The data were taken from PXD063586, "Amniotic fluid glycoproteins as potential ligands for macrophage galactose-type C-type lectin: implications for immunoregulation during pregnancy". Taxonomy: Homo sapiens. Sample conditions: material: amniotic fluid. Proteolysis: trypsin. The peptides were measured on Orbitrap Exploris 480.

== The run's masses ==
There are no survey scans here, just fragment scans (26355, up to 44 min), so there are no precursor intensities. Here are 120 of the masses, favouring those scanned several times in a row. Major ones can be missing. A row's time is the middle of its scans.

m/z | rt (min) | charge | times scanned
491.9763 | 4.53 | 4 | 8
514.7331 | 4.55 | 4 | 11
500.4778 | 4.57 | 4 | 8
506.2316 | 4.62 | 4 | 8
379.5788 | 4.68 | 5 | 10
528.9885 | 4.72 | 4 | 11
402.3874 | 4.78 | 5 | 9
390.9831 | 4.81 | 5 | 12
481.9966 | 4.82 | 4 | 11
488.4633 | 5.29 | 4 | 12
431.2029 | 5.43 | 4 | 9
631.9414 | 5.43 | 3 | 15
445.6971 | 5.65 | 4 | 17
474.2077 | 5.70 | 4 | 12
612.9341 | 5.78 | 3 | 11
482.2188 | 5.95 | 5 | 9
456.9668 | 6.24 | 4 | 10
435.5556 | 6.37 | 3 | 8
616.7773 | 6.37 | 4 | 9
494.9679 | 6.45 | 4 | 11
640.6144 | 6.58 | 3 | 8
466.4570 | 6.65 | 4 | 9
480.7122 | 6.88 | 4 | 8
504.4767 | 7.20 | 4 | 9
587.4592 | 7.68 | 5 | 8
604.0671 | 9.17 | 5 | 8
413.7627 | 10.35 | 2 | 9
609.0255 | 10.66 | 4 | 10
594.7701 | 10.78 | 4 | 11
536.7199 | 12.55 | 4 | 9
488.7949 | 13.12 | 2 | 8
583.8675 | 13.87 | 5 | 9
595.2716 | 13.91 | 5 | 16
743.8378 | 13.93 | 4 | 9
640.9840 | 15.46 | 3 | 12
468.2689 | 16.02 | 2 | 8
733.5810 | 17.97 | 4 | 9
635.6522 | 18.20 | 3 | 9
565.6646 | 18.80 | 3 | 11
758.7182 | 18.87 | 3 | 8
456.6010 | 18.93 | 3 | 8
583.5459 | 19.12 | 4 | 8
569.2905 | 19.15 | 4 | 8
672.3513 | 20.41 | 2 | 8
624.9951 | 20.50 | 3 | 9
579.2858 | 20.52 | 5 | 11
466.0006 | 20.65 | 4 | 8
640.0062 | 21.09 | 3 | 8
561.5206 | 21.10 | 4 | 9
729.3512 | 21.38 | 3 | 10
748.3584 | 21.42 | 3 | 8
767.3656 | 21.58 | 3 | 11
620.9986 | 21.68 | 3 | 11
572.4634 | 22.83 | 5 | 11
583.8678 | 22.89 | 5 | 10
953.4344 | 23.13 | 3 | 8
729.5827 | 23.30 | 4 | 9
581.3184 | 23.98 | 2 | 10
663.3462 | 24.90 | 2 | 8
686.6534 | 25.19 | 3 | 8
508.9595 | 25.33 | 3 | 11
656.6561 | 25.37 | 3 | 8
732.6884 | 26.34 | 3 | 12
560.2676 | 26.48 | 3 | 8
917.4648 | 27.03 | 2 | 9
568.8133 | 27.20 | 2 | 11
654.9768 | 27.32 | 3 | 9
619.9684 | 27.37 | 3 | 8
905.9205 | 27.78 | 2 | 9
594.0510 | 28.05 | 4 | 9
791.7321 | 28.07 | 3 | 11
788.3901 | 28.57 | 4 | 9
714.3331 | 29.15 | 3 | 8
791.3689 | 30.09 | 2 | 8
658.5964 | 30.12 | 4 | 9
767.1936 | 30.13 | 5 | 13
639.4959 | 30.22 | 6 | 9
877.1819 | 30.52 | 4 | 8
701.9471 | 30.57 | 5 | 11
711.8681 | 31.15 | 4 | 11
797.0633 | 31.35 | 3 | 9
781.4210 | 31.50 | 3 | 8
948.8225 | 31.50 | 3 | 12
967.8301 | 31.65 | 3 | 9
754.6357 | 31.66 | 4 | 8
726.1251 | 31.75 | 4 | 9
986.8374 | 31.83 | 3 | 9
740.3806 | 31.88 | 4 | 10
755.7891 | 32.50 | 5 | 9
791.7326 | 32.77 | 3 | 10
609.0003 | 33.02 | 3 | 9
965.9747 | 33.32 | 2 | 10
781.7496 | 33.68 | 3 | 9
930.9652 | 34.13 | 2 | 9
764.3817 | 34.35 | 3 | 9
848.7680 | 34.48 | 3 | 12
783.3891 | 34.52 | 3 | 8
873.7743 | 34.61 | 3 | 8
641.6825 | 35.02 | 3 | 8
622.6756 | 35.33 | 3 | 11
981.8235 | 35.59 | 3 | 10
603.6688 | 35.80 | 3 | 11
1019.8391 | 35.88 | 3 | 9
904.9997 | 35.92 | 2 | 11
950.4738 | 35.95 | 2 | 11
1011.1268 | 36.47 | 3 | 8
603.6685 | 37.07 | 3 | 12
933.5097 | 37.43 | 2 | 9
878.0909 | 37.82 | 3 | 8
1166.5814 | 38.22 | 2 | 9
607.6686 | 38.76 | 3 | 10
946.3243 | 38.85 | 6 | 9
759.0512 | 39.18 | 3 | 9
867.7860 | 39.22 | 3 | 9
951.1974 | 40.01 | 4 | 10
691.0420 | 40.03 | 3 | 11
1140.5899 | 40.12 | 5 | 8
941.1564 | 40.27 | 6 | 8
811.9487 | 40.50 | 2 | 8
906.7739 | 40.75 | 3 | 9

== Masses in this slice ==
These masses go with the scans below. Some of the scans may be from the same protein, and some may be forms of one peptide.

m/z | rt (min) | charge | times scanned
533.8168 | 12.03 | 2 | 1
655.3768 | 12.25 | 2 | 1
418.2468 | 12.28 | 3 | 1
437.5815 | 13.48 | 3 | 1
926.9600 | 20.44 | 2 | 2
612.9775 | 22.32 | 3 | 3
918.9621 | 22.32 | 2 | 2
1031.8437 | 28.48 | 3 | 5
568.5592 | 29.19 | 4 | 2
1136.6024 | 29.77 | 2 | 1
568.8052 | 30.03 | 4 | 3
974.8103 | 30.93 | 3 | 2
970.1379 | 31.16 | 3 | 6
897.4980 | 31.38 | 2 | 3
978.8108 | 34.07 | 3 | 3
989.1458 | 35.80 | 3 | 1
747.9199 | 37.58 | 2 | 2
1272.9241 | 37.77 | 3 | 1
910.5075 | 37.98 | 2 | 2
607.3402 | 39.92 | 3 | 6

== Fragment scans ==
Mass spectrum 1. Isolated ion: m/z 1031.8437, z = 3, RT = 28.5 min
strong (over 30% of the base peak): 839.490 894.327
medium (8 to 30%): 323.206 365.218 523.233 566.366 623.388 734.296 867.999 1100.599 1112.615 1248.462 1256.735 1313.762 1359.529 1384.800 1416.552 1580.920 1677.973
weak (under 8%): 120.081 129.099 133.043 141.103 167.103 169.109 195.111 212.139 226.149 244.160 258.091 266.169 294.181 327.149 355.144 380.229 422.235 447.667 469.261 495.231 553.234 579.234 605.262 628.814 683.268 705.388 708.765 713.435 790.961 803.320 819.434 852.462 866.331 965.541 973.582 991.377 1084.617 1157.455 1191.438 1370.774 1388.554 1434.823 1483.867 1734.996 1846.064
Proposed sequence: K(+57.02)C(+57.02)C(+57.02)VEC(+57.02)PPC(+57.02)PAPPVAGPSVFLFPPKPK
Estimated confidence: possible
Next best: (+57.02)-KC(+57.02)C(+57.02)VEC(+57.02)PPC(+57.02)PAPPVAGPSVFLFPPKPK, unlikely; KC(+57.02)C(+57.02)VE(+57.02)C(+57.02)PPC(+57.02)PAPPVAGPSVFLFPPKPK, unlikely
The doubt is over which residue is modified.
Marked peaks (first sequence): 566.366 = y5+, 713.435 = y6+, 973.582 = y8+, 1256.735 = y11+, 1313.762 = y12+, 1384.800 = y13+, 1483.867 = y14+, 1580.920 = y15+, 790.961 = y15++, 1677.973 = y16+, 839.490 = y16++, 1846.064 = y18+, 1100.599 = y21++, 734.296 = b5+, 894.327 = b6+, 447.667 = b6++, 991.377 = b7+, 1248.462 = b9+, 1416.552 = b11+, 866.331 = a6+, 1388.554 = a11+, 195.111 = int. PP, 258.091 = int. C(+57.02)P, 294.181 = int. PPV, 323.206 = int. PPK, 355.144 = int. C(+57.02)PP, 365.218 = int. APPV, 523.233 = int. PPC(+57.02)PA, 120.081 = immonium F, 133.043 = immonium C(cam)

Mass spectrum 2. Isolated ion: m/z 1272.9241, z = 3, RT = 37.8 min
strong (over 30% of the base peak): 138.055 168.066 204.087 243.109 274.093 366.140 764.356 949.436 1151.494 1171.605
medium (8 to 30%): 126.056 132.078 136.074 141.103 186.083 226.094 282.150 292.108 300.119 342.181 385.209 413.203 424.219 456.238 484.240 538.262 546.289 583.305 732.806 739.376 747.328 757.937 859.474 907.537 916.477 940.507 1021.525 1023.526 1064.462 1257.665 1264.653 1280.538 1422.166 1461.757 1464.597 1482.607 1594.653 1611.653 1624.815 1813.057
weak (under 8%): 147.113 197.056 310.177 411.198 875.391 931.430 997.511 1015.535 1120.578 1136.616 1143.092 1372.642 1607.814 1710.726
Proposed sequence: NQVSLTC(+57.02)LVK(+114.03)GFYPSDISVEWESNGQPENNYK
Estimated confidence: unlikely
Marked peaks: 147.113 = y1+, 310.177 = y2+, 424.219 = y3+, 538.262 = y4+, 764.356 = y6+, 949.436 = y8+, 1594.653 = y13+, 243.109 = b2+, 342.181 = b3+, 1015.535 = b9+, 1257.665 = b10+, 1461.757 = b12+, 1624.815 = b13+, 747.328 = y6-NH3+, 875.391 = y7-NH3+, 931.430 = y8-H2O+, 411.198 = b4-H2O+, 997.511 = b9-H2O+, 300.119 = int. PSD, 413.203 = int. PSDI, 136.074 = immonium Y

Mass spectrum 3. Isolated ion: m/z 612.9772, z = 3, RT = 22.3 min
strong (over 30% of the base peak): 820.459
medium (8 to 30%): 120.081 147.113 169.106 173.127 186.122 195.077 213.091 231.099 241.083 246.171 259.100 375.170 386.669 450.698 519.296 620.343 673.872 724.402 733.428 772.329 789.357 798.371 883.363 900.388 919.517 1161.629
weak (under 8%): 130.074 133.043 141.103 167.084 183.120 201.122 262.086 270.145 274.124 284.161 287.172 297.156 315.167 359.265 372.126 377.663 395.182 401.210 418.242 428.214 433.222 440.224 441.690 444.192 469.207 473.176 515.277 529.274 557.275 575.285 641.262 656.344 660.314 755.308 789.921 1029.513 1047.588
Proposed sequence: EEMTK(+57.02)NQVSLTC(+57.02)LVK
Estimated confidence: probable
Marked peaks: 147.113 = y1+, 359.265 = y3+, 519.296 = y4+, 620.343 = y5+, 733.428 = y6+, 820.459 = y7+, 1047.588 = y9+, 1161.629 = y10+, 673.872 = y11++, 724.402 = y12++, 789.921 = y13++, 241.083 = b2-H2O+, 372.126 = b3-H2O+, 772.329 = b6-H2O+, 386.669 = b6-H2O++, 900.388 = b7-H2O+, 450.698 = b7-H2O++, 231.099 = a2+, 173.127 = int. SL-CO, 201.122 = int. SL, 262.086 = int. TC(+57.02), 274.124 = int. C(+57.02)L, 287.172 = int. TK(+57.02), 297.156 = int. QVS-H2O, 315.167 = int. QVS, 375.170 = int. LTC(+57.02), 529.274 = int. TK(+57.02)NQ, 133.043 = immonium C(cam)

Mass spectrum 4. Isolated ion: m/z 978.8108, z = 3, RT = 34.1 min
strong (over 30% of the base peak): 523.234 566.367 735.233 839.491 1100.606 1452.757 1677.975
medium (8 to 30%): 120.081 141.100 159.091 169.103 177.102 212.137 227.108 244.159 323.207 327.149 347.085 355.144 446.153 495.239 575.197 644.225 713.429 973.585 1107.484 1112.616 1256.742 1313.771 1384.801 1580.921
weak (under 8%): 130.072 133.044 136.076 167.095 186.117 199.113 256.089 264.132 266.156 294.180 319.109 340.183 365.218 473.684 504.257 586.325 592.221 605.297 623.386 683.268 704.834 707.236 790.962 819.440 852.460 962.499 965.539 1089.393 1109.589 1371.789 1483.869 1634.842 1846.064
Proposed sequence: (+26.02)-C(+57.02)C(+57.02)VEC(+57.02)PPC(+57.02)PAPPVAGPSVFLFPPKPK
Estimated confidence: probable
Marked peaks: 566.367 = y5+, 713.429 = y6+, 973.585 = y8+, 1256.742 = y11+, 1313.771 = y12+, 1384.801 = y13+, 1483.869 = y14+, 1580.921 = y15+, 790.962 = y15++, 1677.975 = y16+, 839.491 = y16++, 1846.064 = y18+, 1100.606 = y21++, 347.085 = b2+, 446.153 = b3+, 575.197 = b4+, 735.233 = b5+, 707.236 = a5+, 294.180 = int. PPV, 323.207 = int. PPK, 355.144 = int. C(+57.02)PP, 365.218 = int. APPV, 523.234 = int. PPC(+57.02)PA, 120.081 = immonium F, 133.044 = immonium C(cam)

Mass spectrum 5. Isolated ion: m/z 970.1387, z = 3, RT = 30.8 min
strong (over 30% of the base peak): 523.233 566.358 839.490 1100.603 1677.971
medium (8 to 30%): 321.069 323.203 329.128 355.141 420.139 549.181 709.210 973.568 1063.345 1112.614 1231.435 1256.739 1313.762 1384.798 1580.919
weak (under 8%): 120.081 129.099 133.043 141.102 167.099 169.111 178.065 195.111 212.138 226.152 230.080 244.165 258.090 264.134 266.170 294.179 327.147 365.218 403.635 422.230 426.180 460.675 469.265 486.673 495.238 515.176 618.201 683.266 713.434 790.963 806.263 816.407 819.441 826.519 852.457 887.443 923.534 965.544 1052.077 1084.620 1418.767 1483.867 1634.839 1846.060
Relative to scan 4, the neutral mass is about 26.02 Da lighter. Shared peaks include that scan's y13+, y14+, y15+, y15++, y16+, y16++, y18+ and y21++. Shifted by that mass: that scan's b2+ to 321.069, b3+ to 420.139, b4+ to 549.181, b5+ to 709.210.
Proposed sequence: C(+57.02)C(+57.02)VEC(+57.02)PPC(+57.02)PAPPVAGPSVFLFPPKPK
Estimated confidence: confident
Marked peaks: 244.165 = y2+, 713.434 = y6+, 826.519 = y7+, 1256.739 = y11+, 1313.762 = y12+, 1384.798 = y13+, 1483.867 = y14+, 1580.919 = y15+, 790.963 = y15++, 1677.971 = y16+, 839.490 = y16++, 1846.060 = y18+, 923.534 = y18++, 1052.077 = y20++, 1100.603 = y21++, 321.069 = b2+, 420.139 = b3+, 549.181 = b4+, 709.210 = b5+, 806.263 = b6+, 1063.345 = b8+, 1231.435 = b10+, 133.043 = a1+, 195.111 = int. PP, 258.090 = int. C(+57.02)P, 294.179 = int. PPV, 329.128 = int. C(+57.02)PA, 355.141 = int. C(+57.02)PP, 365.218 = int. APPV, 426.180 = int. PC(+57.02)PA, 515.176 = int. C(+57.02)PPC(+57.02), 523.233 = int. PPC(+57.02)PA, 120.081 = immonium F

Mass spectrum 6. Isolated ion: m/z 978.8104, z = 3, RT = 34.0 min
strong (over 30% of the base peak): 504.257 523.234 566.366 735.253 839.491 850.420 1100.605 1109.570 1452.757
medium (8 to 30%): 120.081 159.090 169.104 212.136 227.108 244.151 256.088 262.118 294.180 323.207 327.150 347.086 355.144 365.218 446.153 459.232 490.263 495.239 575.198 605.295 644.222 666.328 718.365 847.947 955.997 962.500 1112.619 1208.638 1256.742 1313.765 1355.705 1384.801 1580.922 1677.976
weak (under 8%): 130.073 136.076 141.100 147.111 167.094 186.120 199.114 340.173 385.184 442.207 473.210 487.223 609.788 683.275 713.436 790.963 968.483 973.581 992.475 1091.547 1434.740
The same precursor as scan 4 and at about the same time. Recurring here: that scan's y11+, y12+, y13+, y15+, y15++, y16+, y16++ and y21++.
Proposed sequence: (+26.02)-C(+57.02)C(+57.02)VEC(+57.02)PPC(+57.02)PAPPVAGPSVFLFPPKPK
Estimated confidence: probable
Marked peaks: 147.111 = y1+, 566.366 = y5+, 713.436 = y6+, 973.581 = y8+, 1256.742 = y11+, 1313.765 = y12+, 1384.801 = y13+, 1580.922 = y15+, 790.963 = y15++, 1677.976 = y16+, 839.491 = y16++, 1100.605 = y21++, 347.086 = b2+, 446.153 = b3+, 575.198 = b4+, 294.180 = int. PPV, 323.207 = int. PPK, 355.144 = int. C(+57.02)PP, 365.218 = int. APPV, 523.234 = int. PPC(+57.02)PA, 120.081 = immonium F

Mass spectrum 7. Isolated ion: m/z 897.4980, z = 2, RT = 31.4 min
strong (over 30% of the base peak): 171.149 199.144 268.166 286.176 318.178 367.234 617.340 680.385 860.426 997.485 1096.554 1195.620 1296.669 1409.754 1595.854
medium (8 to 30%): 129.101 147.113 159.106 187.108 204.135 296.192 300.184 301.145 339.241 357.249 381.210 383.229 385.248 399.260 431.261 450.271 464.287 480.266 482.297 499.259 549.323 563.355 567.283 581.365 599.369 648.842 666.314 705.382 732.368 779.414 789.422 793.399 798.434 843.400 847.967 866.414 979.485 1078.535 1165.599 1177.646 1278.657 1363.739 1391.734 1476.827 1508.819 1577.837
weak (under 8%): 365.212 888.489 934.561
Proposed sequence: VVSVLTVVHQDWLNGK
Estimated confidence: confident
Marked peaks: 147.113 = y1+, 204.135 = y2+, 318.178 = y3+, 431.261 = y4+, 617.340 = y5+, 732.368 = y6+, 860.426 = y7+, 997.485 = y8+, 1096.554 = y9+, 1195.620 = y10+, 1296.669 = y11+, 648.842 = y11++, 1409.754 = y12+, 705.382 = y12++, 1508.819 = y13+, 1595.854 = y14+, 798.434 = y14++, 847.967 = y15++, 199.144 = b2+, 286.176 = b3+, 385.248 = b4+, 1363.739 = b12+, 1476.827 = b13+, 129.101 = y1-H2O+, 187.108 = y2-NH3+, 843.400 = y7-NH3+, 1078.535 = y9-H2O+, 1278.657 = y11-H2O+, 1391.734 = y12-H2O+, 1577.837 = y14-H2O+, 789.422 = y14-H2O++, 268.166 = b3-H2O+, 367.234 = b4-H2O+, 581.365 = b6-H2O+, 171.149 = a2+, 357.249 = a4+, 888.489 = precursor-H2O++, 399.260 = int. VSVL

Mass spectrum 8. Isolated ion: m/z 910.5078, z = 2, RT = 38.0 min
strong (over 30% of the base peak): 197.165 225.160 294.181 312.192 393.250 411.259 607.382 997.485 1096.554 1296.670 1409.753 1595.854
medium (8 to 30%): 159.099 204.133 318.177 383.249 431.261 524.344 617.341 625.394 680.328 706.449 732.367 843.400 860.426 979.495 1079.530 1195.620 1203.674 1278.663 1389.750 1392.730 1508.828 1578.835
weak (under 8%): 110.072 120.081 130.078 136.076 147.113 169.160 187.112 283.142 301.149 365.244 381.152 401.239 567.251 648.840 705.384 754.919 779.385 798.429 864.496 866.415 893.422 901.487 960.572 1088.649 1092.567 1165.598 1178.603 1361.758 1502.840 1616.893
Against scan 7, this peptide measures about 26.02 Da heavier. Shared peaks include scan 7's y10+, y11+, y11++, y12+, y12++, y13+, y14+ and y14++. Moved by the same mass: that scan's b2+ to 225.160, b3+ to 312.192, b4+ to 411.259, b12+ to 1389.750, b13+ to 1502.840.
Proposed sequence: (+26.02)-VVSVLTVVHQDWLNGK
Estimated confidence: likely
Marked peaks: 147.113 = y1+, 204.133 = y2+, 318.177 = y3+, 431.261 = y4+, 617.341 = y5+, 732.367 = y6+, 860.426 = y7+, 997.485 = y8+, 1096.554 = y9+, 1195.620 = y10+, 1296.670 = y11+, 648.840 = y11++, 1409.753 = y12+, 705.384 = y12++, 1508.828 = y13+, 754.919 = y13++, 1595.854 = y14+, 798.429 = y14++, 225.160 = b2+, 312.192 = b3+, 411.259 = b4+, 524.344 = b5+, 625.394 = b6+, 1088.649 = b10+, 1203.674 = b11+, 1389.750 = b12+, 1502.840 = b13+, 1616.893 = b14+, 301.149 = y3-NH3+, 843.400 = y7-NH3+, 1079.530 = y9-NH3+, 1178.603 = y10-NH3+, 1278.663 = y11-H2O+, 1392.730 = y12-NH3+, 1578.835 = y14-NH3+, 294.181 = b3-H2O+, 393.250 = b4-H2O+, 607.382 = b6-H2O+, 706.449 = b7-H2O+, 197.165 = a2+, 1361.758 = a12+, 381.152 = int. HQD, 401.239 = int. SVLT, 110.072 = immonium H

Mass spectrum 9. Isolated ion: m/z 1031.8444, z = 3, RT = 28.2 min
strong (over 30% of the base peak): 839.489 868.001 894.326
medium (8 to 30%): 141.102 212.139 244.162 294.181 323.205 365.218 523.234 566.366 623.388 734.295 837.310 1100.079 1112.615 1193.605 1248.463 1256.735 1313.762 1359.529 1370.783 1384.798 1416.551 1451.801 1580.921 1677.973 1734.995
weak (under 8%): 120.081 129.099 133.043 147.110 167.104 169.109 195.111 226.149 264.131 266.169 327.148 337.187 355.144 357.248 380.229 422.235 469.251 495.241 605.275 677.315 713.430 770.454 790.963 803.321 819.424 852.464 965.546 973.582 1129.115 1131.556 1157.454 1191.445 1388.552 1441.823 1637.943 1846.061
Proposed sequence: K(+57.02)C(+57.02)C(+57.02)VEC(+57.02)PPC(+57.02)PAPPVAGPSVFLFPPKPK
Estimated confidence: unlikely
Next best: KC(+57.02)C(+57.02)VE(+57.02)C(+57.02)PPC(+57.02)PAPPVAGPSVFLFPPKPK, unlikely; (+57.02)-KC(+57.02)C(+57.02)VEC(+57.02)PPC(+57.02)PAPPVAGPSVFLFPPKPK, unlikely
The doubt is over which residue is modified.
Marked peaks (first sequence): 147.110 = y1+, 244.162 = y2+, 566.366 = y5+, 713.430 = y6+, 973.582 = y8+, 1256.735 = y11+, 1313.762 = y12+, 1384.798 = y13+, 1580.921 = y15+, 790.963 = y15++, 1677.973 = y16+, 839.489 = y16++, 1846.061 = y18+, 734.295 = b5+, 894.326 = b6+, 1248.463 = b9+, 1416.551 = b11+, 1388.552 = a11+, 195.111 = int. PP, 294.181 = int. PPV, 323.205 = int. PPK, 355.144 = int. C(+57.02)PP, 365.218 = int. APPV, 523.234 = int. PPC(+57.02)PA, 120.081 = immonium F, 133.043 = immonium C(cam)

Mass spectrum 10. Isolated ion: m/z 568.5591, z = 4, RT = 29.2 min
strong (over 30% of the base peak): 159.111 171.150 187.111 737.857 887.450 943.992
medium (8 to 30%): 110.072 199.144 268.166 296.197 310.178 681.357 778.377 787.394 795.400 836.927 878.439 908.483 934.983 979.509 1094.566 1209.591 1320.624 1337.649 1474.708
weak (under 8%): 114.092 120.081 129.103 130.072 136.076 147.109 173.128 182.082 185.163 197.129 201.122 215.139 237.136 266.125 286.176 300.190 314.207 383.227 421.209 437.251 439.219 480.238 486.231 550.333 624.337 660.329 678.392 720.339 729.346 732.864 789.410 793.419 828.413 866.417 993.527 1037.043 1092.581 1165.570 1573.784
Against scan 7, the neutral mass is about 477.23 Da heavier. The peaks in common include that scan's b2+ and b3+. Shifted by that mass: that scan's y1+ to 624.337 (y4+ here), y2+ to 681.357 (y5+ here), y3+ to 795.400 (y6+ here), y4+ to 908.483 (y7+ here), y5+ to 1094.566 (y8+ here).
Proposed sequence: VVSVLTVVHQDWLNGK(+57.02)EYK
Estimated confidence: probable
Marked peaks: 310.178 = y2+, 439.219 = y3+, 624.337 = y4+, 681.357 = y5+, 795.400 = y6+, 908.483 = y7+, 1094.566 = y8+, 1209.591 = y9+, 1337.649 = y10+, 1474.708 = y11+, 737.857 = y11++, 1573.784 = y12+, 787.394 = y12++, 836.927 = y13++, 887.450 = y14++, 943.992 = y15++, 993.527 = y16++, 1037.043 = y17++, 199.144 = b2+, 286.176 = b3+, 129.103 = y1-H2O+, 421.209 = y3-H2O+, 778.377 = y6-NH3+, 1320.624 = y10-NH3+, 660.329 = y10-H2O++, 729.346 = y11-NH3++, 828.413 = y13-NH3++, 878.439 = y14-H2O++, 934.983 = y15-H2O++, 268.166 = b3-H2O+, 171.150 = a2+, 173.128 = int. TV-CO, 197.129 = int. LT-H2O, 201.122 = int. TV, 215.139 = int. LT, 237.136 = int. VH, 266.125 = int. HQ, 296.197 = int. VLT-H2O, 300.190 = int. SVL, 314.207 = int. VLT, 437.251 = int. TVVH, 486.231 = int. NGK(+57.02)E, 110.072 = immonium H, 136.076 = immonium Y

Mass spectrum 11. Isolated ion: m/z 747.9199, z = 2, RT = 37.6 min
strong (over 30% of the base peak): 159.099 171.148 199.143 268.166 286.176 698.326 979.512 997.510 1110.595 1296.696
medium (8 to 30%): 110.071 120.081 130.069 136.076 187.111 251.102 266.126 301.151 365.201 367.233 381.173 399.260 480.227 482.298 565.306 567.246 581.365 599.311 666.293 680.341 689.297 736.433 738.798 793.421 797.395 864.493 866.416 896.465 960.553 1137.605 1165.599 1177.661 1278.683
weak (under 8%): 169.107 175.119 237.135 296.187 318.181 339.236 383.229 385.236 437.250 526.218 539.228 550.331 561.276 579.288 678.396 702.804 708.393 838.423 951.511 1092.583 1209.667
Relative to scan 7, this peptide measures about 299.16 Da lighter. Recurring here: scan 7's b2+ and b3+. Shifted by that mass: scan 7's b13+ to 1177.661 (b11+ here), y5+ to 318.181 (y2+ here), y8+ to 698.326 (y5+ here), y9+ to 797.395 (y6+ here), y10+ to 896.465 (y7+ here).
Proposed sequence: VVSVLTVVHQDWL
Estimated confidence: confident
Marked peaks: 318.181 = y2+, 698.326 = y5+, 797.395 = y6+, 896.465 = y7+, 997.510 = y8+, 1110.595 = y9+, 1209.667 = y10+, 1296.696 = y11+, 199.143 = b2+, 286.176 = b3+, 1177.661 = b11+, 1092.583 = y9-H2O+, 1278.683 = y11-H2O+, 268.166 = b3-H2O+, 367.233 = b4-H2O+, 581.365 = b6-H2O+, 171.148 = a2+, 237.135 = int. VH, 266.126 = int. HQ, 399.260 = int. VSVL, 437.250 = int. TVVH, 110.071 = immonium H

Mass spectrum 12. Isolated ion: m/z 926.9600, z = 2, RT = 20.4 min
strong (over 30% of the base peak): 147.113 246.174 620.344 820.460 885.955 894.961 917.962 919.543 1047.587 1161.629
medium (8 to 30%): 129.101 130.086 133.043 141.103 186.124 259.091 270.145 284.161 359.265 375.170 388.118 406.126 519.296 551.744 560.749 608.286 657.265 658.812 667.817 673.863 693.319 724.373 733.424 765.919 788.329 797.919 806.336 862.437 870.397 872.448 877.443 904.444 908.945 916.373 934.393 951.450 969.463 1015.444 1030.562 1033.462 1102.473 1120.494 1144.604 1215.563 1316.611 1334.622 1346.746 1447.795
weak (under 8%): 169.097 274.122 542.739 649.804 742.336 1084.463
Compared with scan 3, this peptide measures about 16.00 Da heavier. Shared peaks include scan 3's y1+, y3+, y4+, y5+, y6+, y7+, y9+ and y10+. Moved by the same mass, divided by the ion's charge: scan 3's y13++ to 797.919.
Proposed sequence: EEM(+15.99)TK(+57.02)NQVSLTC(+57.02)LVK
Estimated confidence: probable
Marked peaks: 147.113 = y1+, 359.265 = y3+, 519.296 = y4+, 620.344 = y5+, 733.424 = y6+, 820.460 = y7+, 1047.587 = y9+, 1161.629 = y10+, 1346.746 = y11+, 1447.795 = y12+, 797.919 = y13++, 862.437 = y14++, 259.091 = b2+, 406.126 = b3+, 806.336 = b6+, 934.393 = b7+, 1033.462 = b8+, 1120.494 = b9+, 560.749 = b9++, 1334.622 = b11+, 667.817 = b11++, 129.101 = y1-H2O+, 130.086 = y1-NH3+, 1030.562 = y9-NH3+, 1144.604 = y10-NH3+, 765.919 = y13-CH4SO++, 388.118 = b3-H2O+, 742.336 = b6-CH4SO+, 788.329 = b6-H2O+, 870.397 = b7-CH4SO+, 969.463 = b8-CH4SO+, 1015.444 = b8-H2O+, 551.744 = b9-H2O++, 1215.563 = b10-H2O+, 608.286 = b10-H2O++, 1316.611 = b11-H2O+, 658.812 = b11-H2O++, 894.961 = precursor-CH4SO++, 917.962 = precursor-H2O++, 274.122 = int. C(+57.02)L, 375.170 = int. LTC(+57.02), 133.043 = immonium C(cam)

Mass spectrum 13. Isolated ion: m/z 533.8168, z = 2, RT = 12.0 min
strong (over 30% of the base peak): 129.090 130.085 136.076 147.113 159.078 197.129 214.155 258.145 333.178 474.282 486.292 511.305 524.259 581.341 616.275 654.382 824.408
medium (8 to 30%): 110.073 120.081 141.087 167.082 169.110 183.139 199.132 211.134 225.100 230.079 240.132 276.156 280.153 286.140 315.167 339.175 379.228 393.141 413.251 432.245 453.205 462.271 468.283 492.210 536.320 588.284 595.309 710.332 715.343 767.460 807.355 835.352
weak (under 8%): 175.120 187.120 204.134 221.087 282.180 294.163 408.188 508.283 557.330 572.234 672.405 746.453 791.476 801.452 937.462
Proposed sequence: NKGLPAPIEK
Estimated confidence: confident
Marked peaks: 147.113 = y1+, 276.156 = y2+, 486.292 = y4+, 557.330 = y5+, 654.382 = y6+, 767.460 = y7+, 413.251 = b4+, 581.341 = b6+, 791.476 = b8+, 130.085 = y1-NH3+, 258.145 = y2-H2O+, 468.283 = y4-H2O+, 282.180 = int. LPA

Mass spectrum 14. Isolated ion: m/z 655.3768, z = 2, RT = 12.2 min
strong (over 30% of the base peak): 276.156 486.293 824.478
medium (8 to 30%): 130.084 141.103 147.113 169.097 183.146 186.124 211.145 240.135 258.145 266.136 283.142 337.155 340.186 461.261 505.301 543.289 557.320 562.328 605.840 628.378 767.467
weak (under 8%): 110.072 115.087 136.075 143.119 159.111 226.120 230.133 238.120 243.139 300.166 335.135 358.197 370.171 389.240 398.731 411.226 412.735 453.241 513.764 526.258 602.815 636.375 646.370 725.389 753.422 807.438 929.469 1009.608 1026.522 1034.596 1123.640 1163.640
Relative to scan 13, the neutral mass is about 243.12 Da heavier. The peaks in common include scan 13's y1+, y2+, y4+ and y7+. Shifted by that mass: scan 13's b8+ to 1034.596 (b10+ here).
Proposed sequence: VSNK(+57.02)GLPAPIEK
Estimated confidence: likely
Marked peaks: 147.113 = y1+, 276.156 = y2+, 389.240 = y3+, 486.293 = y4+, 767.467 = y7+, 1009.608 = y9+, 505.301 = y9++, 1123.640 = y10+, 562.328 = y10++, 605.840 = y11++, 543.289 = b5+, 753.422 = b7+, 412.735 = b8++, 461.261 = b9++, 1034.596 = b10+, 1163.640 = b11+, 130.084 = y1-NH3+, 258.145 = y2-H2O+, 636.375 = y6-H2O+, 169.097 = b2-H2O+, 283.142 = b3-H2O+, 526.258 = b5-NH3+, 807.438 = b8-NH3+, 159.111 = a2+, 646.370 = precursor-H2O++, 211.145 = int. LP, 300.166 = int. NK(+57.02), 340.186 = int. PIE, 411.226 = int. APIE

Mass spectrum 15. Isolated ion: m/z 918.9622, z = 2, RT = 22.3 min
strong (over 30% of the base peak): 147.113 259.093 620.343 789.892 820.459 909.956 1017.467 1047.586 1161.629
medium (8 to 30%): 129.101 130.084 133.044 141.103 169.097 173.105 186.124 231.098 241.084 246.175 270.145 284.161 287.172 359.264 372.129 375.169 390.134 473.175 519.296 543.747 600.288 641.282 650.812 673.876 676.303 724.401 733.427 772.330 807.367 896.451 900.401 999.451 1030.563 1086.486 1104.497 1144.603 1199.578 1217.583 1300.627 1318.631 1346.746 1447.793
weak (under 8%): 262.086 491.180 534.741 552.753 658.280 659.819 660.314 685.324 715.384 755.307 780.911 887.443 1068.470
The same neutral mass as scan 3, in a different charge state and at about the same time. Recurring here: scan 3's y4+, y5+, y6+, y7+, y9+, y10+, y11++ and y12++.
Proposed sequence: EEMTK(+57.02)NQVSLTC(+57.02)LVK
Estimated confidence: probable
Marked peaks: 147.113 = y1+, 359.264 = y3+, 519.296 = y4+, 620.343 = y5+, 733.427 = y6+, 820.459 = y7+, 1047.586 = y9+, 1161.629 = y10+, 1346.746 = y11+, 673.876 = y11++, 1447.793 = y12+, 724.401 = y12++, 259.093 = b2+, 390.134 = b3+, 491.180 = b4+, 676.303 = b5+, 1017.467 = b8+, 1104.497 = b9+, 552.753 = b9++, 1217.583 = b10+, 1318.631 = b11+, 659.819 = b11++, 129.101 = y1-H2O+, 130.084 = y1-NH3+, 1030.563 = y9-NH3+, 1144.603 = y10-NH3+, 780.911 = y13-H2O++, 241.084 = b2-H2O+, 473.175 = b4-H2O+, 658.280 = b5-H2O+, 772.330 = b6-H2O+, 999.451 = b8-H2O+, 1086.486 = b9-H2O+, 543.747 = b9-H2O++, 1199.578 = b10-H2O+, 600.288 = b10-H2O++, 1300.627 = b11-H2O+, 650.812 = b11-H2O++, 231.098 = a2+, 909.956 = precursor-H2O++, 262.086 = int. TC(+57.02), 287.172 = int. TK(+57.02), 375.169 = int. LTC(+57.02), 133.044 = immonium C(cam), 660.314 = b11++ iso1

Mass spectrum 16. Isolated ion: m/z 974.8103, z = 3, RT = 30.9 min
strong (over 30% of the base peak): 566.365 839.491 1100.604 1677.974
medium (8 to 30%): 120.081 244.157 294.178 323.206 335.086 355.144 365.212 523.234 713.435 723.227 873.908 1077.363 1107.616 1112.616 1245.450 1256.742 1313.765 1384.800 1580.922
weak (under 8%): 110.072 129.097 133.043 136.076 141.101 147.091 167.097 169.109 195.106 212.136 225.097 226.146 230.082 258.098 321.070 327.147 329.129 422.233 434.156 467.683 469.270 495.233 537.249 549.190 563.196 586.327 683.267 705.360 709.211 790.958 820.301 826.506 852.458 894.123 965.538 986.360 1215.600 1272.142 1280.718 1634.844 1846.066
Against scan 5, this peptide measures about 14.01 Da heavier. Recurring here: scan 5's y12+, y13+, y15+, y15++, y16+, y16++, y18+ and y21++. Shifted by that mass: that scan's b2+ to 335.086, b3+ to 434.156, b4+ to 563.196, b5+ to 723.227, b8+ to 1077.363.
Proposed sequence: C(+71.04)C(+57.02)VEC(+57.02)PPC(+57.02)PAPPVAGPSVFLFPPKPK
Estimated confidence: probable
Marked peaks: 566.365 = y5+, 713.435 = y6+, 1256.742 = y11+, 1313.765 = y12+, 1384.800 = y13+, 1580.922 = y15+, 790.958 = y15++, 1677.974 = y16+, 839.491 = y16++, 1846.066 = y18+, 1100.604 = y21++, 335.086 = b2+, 434.156 = b3+, 563.196 = b4+, 723.227 = b5+, 1077.363 = b8+, 1245.450 = b10+, 323.206 = int. PPK, 329.129 = int. C(+57.02)PA, 355.144 = int. C(+57.02)PP, 523.234 = int. PPC(+57.02)PA, 120.081 = immonium F, 133.043 = immonium C(cam)

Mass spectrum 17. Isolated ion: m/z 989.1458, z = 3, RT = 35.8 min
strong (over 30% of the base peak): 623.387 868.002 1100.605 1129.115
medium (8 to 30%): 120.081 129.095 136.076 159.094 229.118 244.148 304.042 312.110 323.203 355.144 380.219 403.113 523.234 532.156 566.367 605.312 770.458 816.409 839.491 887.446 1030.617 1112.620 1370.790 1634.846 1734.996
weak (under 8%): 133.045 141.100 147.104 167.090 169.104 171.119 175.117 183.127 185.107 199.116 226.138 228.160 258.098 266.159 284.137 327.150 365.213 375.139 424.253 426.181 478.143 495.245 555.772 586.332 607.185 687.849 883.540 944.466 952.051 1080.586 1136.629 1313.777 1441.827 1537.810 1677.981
Proposed sequence: C(+57.02)C(+57.02)VEC(+57.02)PPC(+57.02)PAPPVAGPSVFLFPPK(+57.02)PK
Estimated confidence: unlikely
Marked peaks: 623.387 = y5+, 770.458 = y6+, 883.540 = y7+, 1030.617 = y8+, 1313.777 = y11+, 1370.790 = y12+, 1441.827 = y13+, 1734.996 = y16+, 868.002 = y16++, 952.051 = y18++, 1080.586 = y20++, 1129.115 = y21++, 133.045 = a1+, 355.144 = int. C(+57.02)PP, 426.181 = int. PC(+57.02)PA, 523.234 = int. PPC(+57.02)PA, 120.081 = immonium F

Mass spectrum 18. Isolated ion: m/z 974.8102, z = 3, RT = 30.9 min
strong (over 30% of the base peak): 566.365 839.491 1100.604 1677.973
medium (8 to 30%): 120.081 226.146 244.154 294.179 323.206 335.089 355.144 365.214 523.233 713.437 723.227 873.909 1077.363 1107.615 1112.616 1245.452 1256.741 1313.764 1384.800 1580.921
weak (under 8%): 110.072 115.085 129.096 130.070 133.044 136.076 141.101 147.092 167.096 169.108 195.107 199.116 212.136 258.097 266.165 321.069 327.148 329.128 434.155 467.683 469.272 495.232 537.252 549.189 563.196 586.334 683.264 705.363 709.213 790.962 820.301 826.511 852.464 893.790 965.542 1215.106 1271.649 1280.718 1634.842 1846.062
The same precursor as scan 16 and at about the same time. The peaks in common include that scan's y12+, y13+, y15+, y15++, y16+, y16++, y18+ and y21++.
Proposed sequence: C(+71.04)C(+57.02)VEC(+57.02)PPC(+57.02)PAPPVAGPSVFLFPPKPK
Estimated confidence: probable
Marked peaks: 566.365 = y5+, 713.437 = y6+, 1256.741 = y11+, 1313.764 = y12+, 1384.800 = y13+, 1580.921 = y15+, 790.962 = y15++, 1677.973 = y16+, 839.491 = y16++, 1846.062 = y18+, 1100.604 = y21++, 335.089 = b2+, 434.155 = b3+, 563.196 = b4+, 723.227 = b5+, 1077.363 = b8+, 1245.452 = b10+, 294.179 = int. PPV, 323.206 = int. PPK, 329.128 = int. C(+57.02)PA, 355.144 = int. C(+57.02)PP, 523.233 = int. PPC(+57.02)PA, 120.081 = immonium F, 133.044 = immonium C(cam)

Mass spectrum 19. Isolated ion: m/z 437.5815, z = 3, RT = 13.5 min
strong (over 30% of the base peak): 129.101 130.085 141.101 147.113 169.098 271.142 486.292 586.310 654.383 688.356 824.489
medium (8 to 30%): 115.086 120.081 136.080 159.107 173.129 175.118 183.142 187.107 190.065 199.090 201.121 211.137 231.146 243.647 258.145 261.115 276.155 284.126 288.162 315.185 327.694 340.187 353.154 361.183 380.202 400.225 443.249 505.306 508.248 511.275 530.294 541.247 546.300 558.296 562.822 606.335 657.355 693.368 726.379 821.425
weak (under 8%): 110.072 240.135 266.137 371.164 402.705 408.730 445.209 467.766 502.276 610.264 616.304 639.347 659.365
Relative to scan 13, the neutral mass is about 244.10 Da heavier. Recurring here: scan 13's y1+, y2+, y4+ and y6+. Shifted by that mass: scan 13's b4+ to 657.355 (b6+ here).
Proposed sequence: VSNK(+58.01)GLPAPIEK
Estimated confidence: likely
Marked peaks: 147.113 = y1+, 276.155 = y2+, 486.292 = y4+, 243.647 = y4++, 654.383 = y6+, 327.694 = y6++, 824.489 = y8+, 562.822 = y10++, 606.335 = y11++, 187.107 = b2+, 657.355 = b6+, 129.101 = y1-H2O+, 130.085 = y1-NH3+, 258.145 = y2-H2O+, 169.098 = b2-H2O+, 284.126 = b3-NH3+, 639.347 = b6-H2O+, 340.187 = int. PIE

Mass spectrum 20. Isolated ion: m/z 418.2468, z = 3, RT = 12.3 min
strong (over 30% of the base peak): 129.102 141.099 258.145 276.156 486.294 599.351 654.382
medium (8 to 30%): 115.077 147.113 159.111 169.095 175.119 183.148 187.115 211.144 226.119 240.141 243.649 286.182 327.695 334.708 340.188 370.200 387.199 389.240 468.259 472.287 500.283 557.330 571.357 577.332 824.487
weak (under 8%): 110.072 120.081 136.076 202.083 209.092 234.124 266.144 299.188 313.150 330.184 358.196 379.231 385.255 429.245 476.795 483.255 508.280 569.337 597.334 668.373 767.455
Compared with scan 13, this peptide measures about 186.10 Da heavier. The peaks in common include scan 13's y1+, y2+, y4+, y5+ and y6+. Shifted by that mass: scan 13's b4+ to 599.351 (b6+ here).
Proposed sequence: VSNKGLPAPIEK
Estimated confidence: confident
Marked peaks: 147.113 = y1+, 276.156 = y2+, 389.240 = y3+, 486.294 = y4+, 243.649 = y4++, 557.330 = y5+, 654.382 = y6+, 327.695 = y6++, 824.487 = y8+, 476.795 = y9++, 577.332 = y11++, 429.245 = b4+, 599.351 = b6+, 129.102 = y1-H2O+, 258.145 = y2-H2O+, 169.095 = b2-H2O+, 468.259 = b5-H2O+, 159.111 = a2+, 571.357 = a6+, 183.148 = int. LP-CO, 202.083 = int. SN, 211.144 = int. LP, 340.188 = int. PIE, 379.231 = int. LPAP, 387.199 = int. SNKG, 508.280 = int. PAPIE

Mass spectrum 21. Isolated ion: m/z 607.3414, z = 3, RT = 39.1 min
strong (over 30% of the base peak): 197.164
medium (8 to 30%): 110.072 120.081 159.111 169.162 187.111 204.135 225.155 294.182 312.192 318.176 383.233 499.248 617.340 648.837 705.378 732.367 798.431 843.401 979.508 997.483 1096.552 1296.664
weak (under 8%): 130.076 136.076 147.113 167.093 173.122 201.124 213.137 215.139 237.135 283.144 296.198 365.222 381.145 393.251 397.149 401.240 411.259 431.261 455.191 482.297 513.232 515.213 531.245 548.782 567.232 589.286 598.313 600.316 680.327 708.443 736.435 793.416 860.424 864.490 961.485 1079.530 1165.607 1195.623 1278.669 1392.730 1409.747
Relative to scan 7, the neutral mass is about 26.02 Da heavier. The peaks in common include that scan's y8+, y9+, y10+, y11+, y11++, y12+, y12++ and y14++. Moved by the same mass: that scan's b3+ to 312.192, b4+ to 411.259.
Proposed sequence: (+26.02)-VVSVLTVVHQDWLNGK
Estimated confidence: likely
Marked peaks: 147.113 = y1+, 204.135 = y2+, 318.176 = y3+, 431.261 = y4+, 617.340 = y5+, 732.367 = y6+, 860.424 = y7+, 997.483 = y8+, 499.248 = y8++, 1096.552 = y9+, 548.782 = y9++, 1195.623 = y10+, 598.313 = y10++, 1296.664 = y11+, 648.837 = y11++, 1409.747 = y12+, 705.378 = y12++, 798.431 = y14++, 225.155 = b2+, 312.192 = b3+, 411.259 = b4+, 187.111 = y2-NH3+, 600.316 = y5-NH3+, 843.401 = y7-NH3+, 1079.530 = y9-NH3+, 1278.669 = y11-H2O+, 1392.730 = y12-NH3+, 294.182 = b3-H2O+, 393.251 = b4-H2O+, 197.164 = a2+, 201.124 = int. TV, 215.139 = int. LT, 237.135 = int. VH, 401.240 = int. SVLT, 567.232 = int. HQDW, 110.072 = immonium H

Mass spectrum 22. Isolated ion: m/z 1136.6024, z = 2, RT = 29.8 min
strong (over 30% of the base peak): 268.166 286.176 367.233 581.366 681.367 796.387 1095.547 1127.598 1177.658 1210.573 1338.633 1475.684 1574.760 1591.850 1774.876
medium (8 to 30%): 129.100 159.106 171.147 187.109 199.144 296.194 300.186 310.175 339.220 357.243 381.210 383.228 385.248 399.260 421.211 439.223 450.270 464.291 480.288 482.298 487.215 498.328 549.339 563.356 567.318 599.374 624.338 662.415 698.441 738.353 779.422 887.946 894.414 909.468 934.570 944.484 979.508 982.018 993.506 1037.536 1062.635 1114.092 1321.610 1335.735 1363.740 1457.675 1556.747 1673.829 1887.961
Proposed sequence: not identified

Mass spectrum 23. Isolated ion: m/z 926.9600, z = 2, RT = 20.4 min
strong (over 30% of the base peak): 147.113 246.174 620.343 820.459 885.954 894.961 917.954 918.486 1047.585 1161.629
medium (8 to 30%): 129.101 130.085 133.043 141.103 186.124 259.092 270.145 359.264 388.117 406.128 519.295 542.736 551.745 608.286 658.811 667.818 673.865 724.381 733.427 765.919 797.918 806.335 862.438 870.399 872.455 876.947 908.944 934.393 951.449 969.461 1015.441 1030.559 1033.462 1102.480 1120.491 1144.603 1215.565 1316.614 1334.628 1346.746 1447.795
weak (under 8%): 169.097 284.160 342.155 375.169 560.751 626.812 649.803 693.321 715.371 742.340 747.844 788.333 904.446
The same precursor as scan 12 and at about the same time. Shared peaks include scan 12's y6+, y7+, y9+, y10+, y11+, y12+, y13++ and y14++.
Proposed sequence: EEM(+15.99)TK(+57.02)NQVSLTC(+57.02)LVK
Estimated confidence: probable
Marked peaks: 147.113 = y1+, 359.264 = y3+, 519.295 = y4+, 620.343 = y5+, 733.427 = y6+, 820.459 = y7+, 1047.585 = y9+, 1161.629 = y10+, 1346.746 = y11+, 1447.795 = y12+, 797.918 = y13++, 862.438 = y14++, 259.092 = b2+, 406.128 = b3+, 806.335 = b6+, 934.393 = b7+, 1033.462 = b8+, 1120.491 = b9+, 560.751 = b9++, 1334.628 = b11+, 667.818 = b11++, 129.101 = y1-H2O+, 130.085 = y1-NH3+, 1030.559 = y9-NH3+, 1144.603 = y10-NH3+, 765.919 = y13-CH4SO++, 388.117 = b3-H2O+, 742.340 = b6-CH4SO+, 870.399 = b7-CH4SO+, 969.461 = b8-CH4SO+, 1015.441 = b8-H2O+, 1102.480 = b9-H2O+, 551.745 = b9-H2O++, 1215.565 = b10-H2O+, 608.286 = b10-H2O++, 1316.614 = b11-H2O+, 658.811 = b11-H2O++, 894.961 = precursor-CH4SO++, 917.954 = precursor-H2O++, 375.169 = int. LTC(+57.02), 133.043 = immonium C(cam)

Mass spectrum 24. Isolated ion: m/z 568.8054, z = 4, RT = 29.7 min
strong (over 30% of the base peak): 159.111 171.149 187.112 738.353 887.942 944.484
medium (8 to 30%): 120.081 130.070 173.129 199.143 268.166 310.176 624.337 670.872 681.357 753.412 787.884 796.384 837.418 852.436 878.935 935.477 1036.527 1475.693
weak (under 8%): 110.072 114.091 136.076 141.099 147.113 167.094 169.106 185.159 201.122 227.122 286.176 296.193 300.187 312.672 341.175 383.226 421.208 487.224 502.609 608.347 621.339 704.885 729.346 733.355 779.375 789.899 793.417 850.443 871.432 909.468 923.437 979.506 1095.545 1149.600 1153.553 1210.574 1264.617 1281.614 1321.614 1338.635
Proposed sequence: no confident match

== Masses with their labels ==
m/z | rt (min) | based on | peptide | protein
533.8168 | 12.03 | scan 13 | NKGLPAPIEK | IGHG2
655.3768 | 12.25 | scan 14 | VSNK(+57.02)GLPAPIEK (uncertain) | IGHG2, if the peptide is right
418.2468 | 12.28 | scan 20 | VSNKGLPAPIEK | IGHG2
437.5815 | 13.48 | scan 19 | VSNK(+58.01)GLPAPIEK (uncertain) | IGHG2, if the peptide is right
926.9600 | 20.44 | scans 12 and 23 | EEM(+15.99)TK(+57.02)NQVSLTC(+57.02)LVK | IGHG2 (or a close relative)
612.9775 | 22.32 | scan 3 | EEMTK(+57.02)NQVSLTC(+57.02)LVK | IGHG2 (or a close relative)
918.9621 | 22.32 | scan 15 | EEMTK(+57.02)NQVSLTC(+57.02)LVK | IGHG2 (or a close relative)
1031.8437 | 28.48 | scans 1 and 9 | K(+57.02)C(+57.02)C(+57.02)VEC(+57.02)PPC(+57.02)PAPPVAGPSVFLFPPKPK (only a guess) | IGHG2, if the peptide is right
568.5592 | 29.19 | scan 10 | VVSVLTVVHQDWLNGK(+57.02)EYK | IGHG2
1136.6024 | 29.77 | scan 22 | unlabelled | -
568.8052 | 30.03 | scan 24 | unlabelled | -
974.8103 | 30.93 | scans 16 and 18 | C(+71.04)C(+57.02)VEC(+57.02)PPC(+57.02)PAPPVAGPSVFLFPPKPK | IGHG2
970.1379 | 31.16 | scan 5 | C(+57.02)C(+57.02)VEC(+57.02)PPC(+57.02)PAPPVAGPSVFLFPPKPK | IGHG2
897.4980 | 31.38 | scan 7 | VVSVLTVVHQDWLNGK | IGHG2
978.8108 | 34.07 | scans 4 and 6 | (+26.02)-C(+57.02)C(+57.02)VEC(+57.02)PPC(+57.02)PAPPVAGPSVFLFPPKPK | IGHG2
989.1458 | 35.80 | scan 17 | C(+57.02)C(+57.02)VEC(+57.02)PPC(+57.02)PAPPVAGPSVFLFPPK(+57.02)PK (only a guess) | IGHG2, if the peptide is right
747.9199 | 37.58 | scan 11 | VVSVLTVVHQDWL | IGHG2
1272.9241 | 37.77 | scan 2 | NQVSLTC(+57.02)LVK(+114.03)GFYPSDISVEWESNGQPENNYK (only a guess) | IGHG2, if the peptide is right
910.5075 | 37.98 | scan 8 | (+26.02)-VVSVLTVVHQDWLNGK (uncertain) | IGHG2, if the peptide is right
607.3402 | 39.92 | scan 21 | (+26.02)-VVSVLTVVHQDWLNGK (uncertain) | IGHG2, if the peptide is right

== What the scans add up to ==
- Scans 3, 4, 5, 6, 7, 10, 11, 12, 13, 15, 16, 18, 20 and 23: 7 peptides of Immunoglobulin heavy constant gamma 2 (IGHG2, P01859). These scans cover residues 102-127, 181-199, 202-213 and 235-249 of its 395 residues. 1 of the peptides could also come from a close relative. Scans 1, 2, 8, 9, 14, 17, 19 and 21 may belong here too.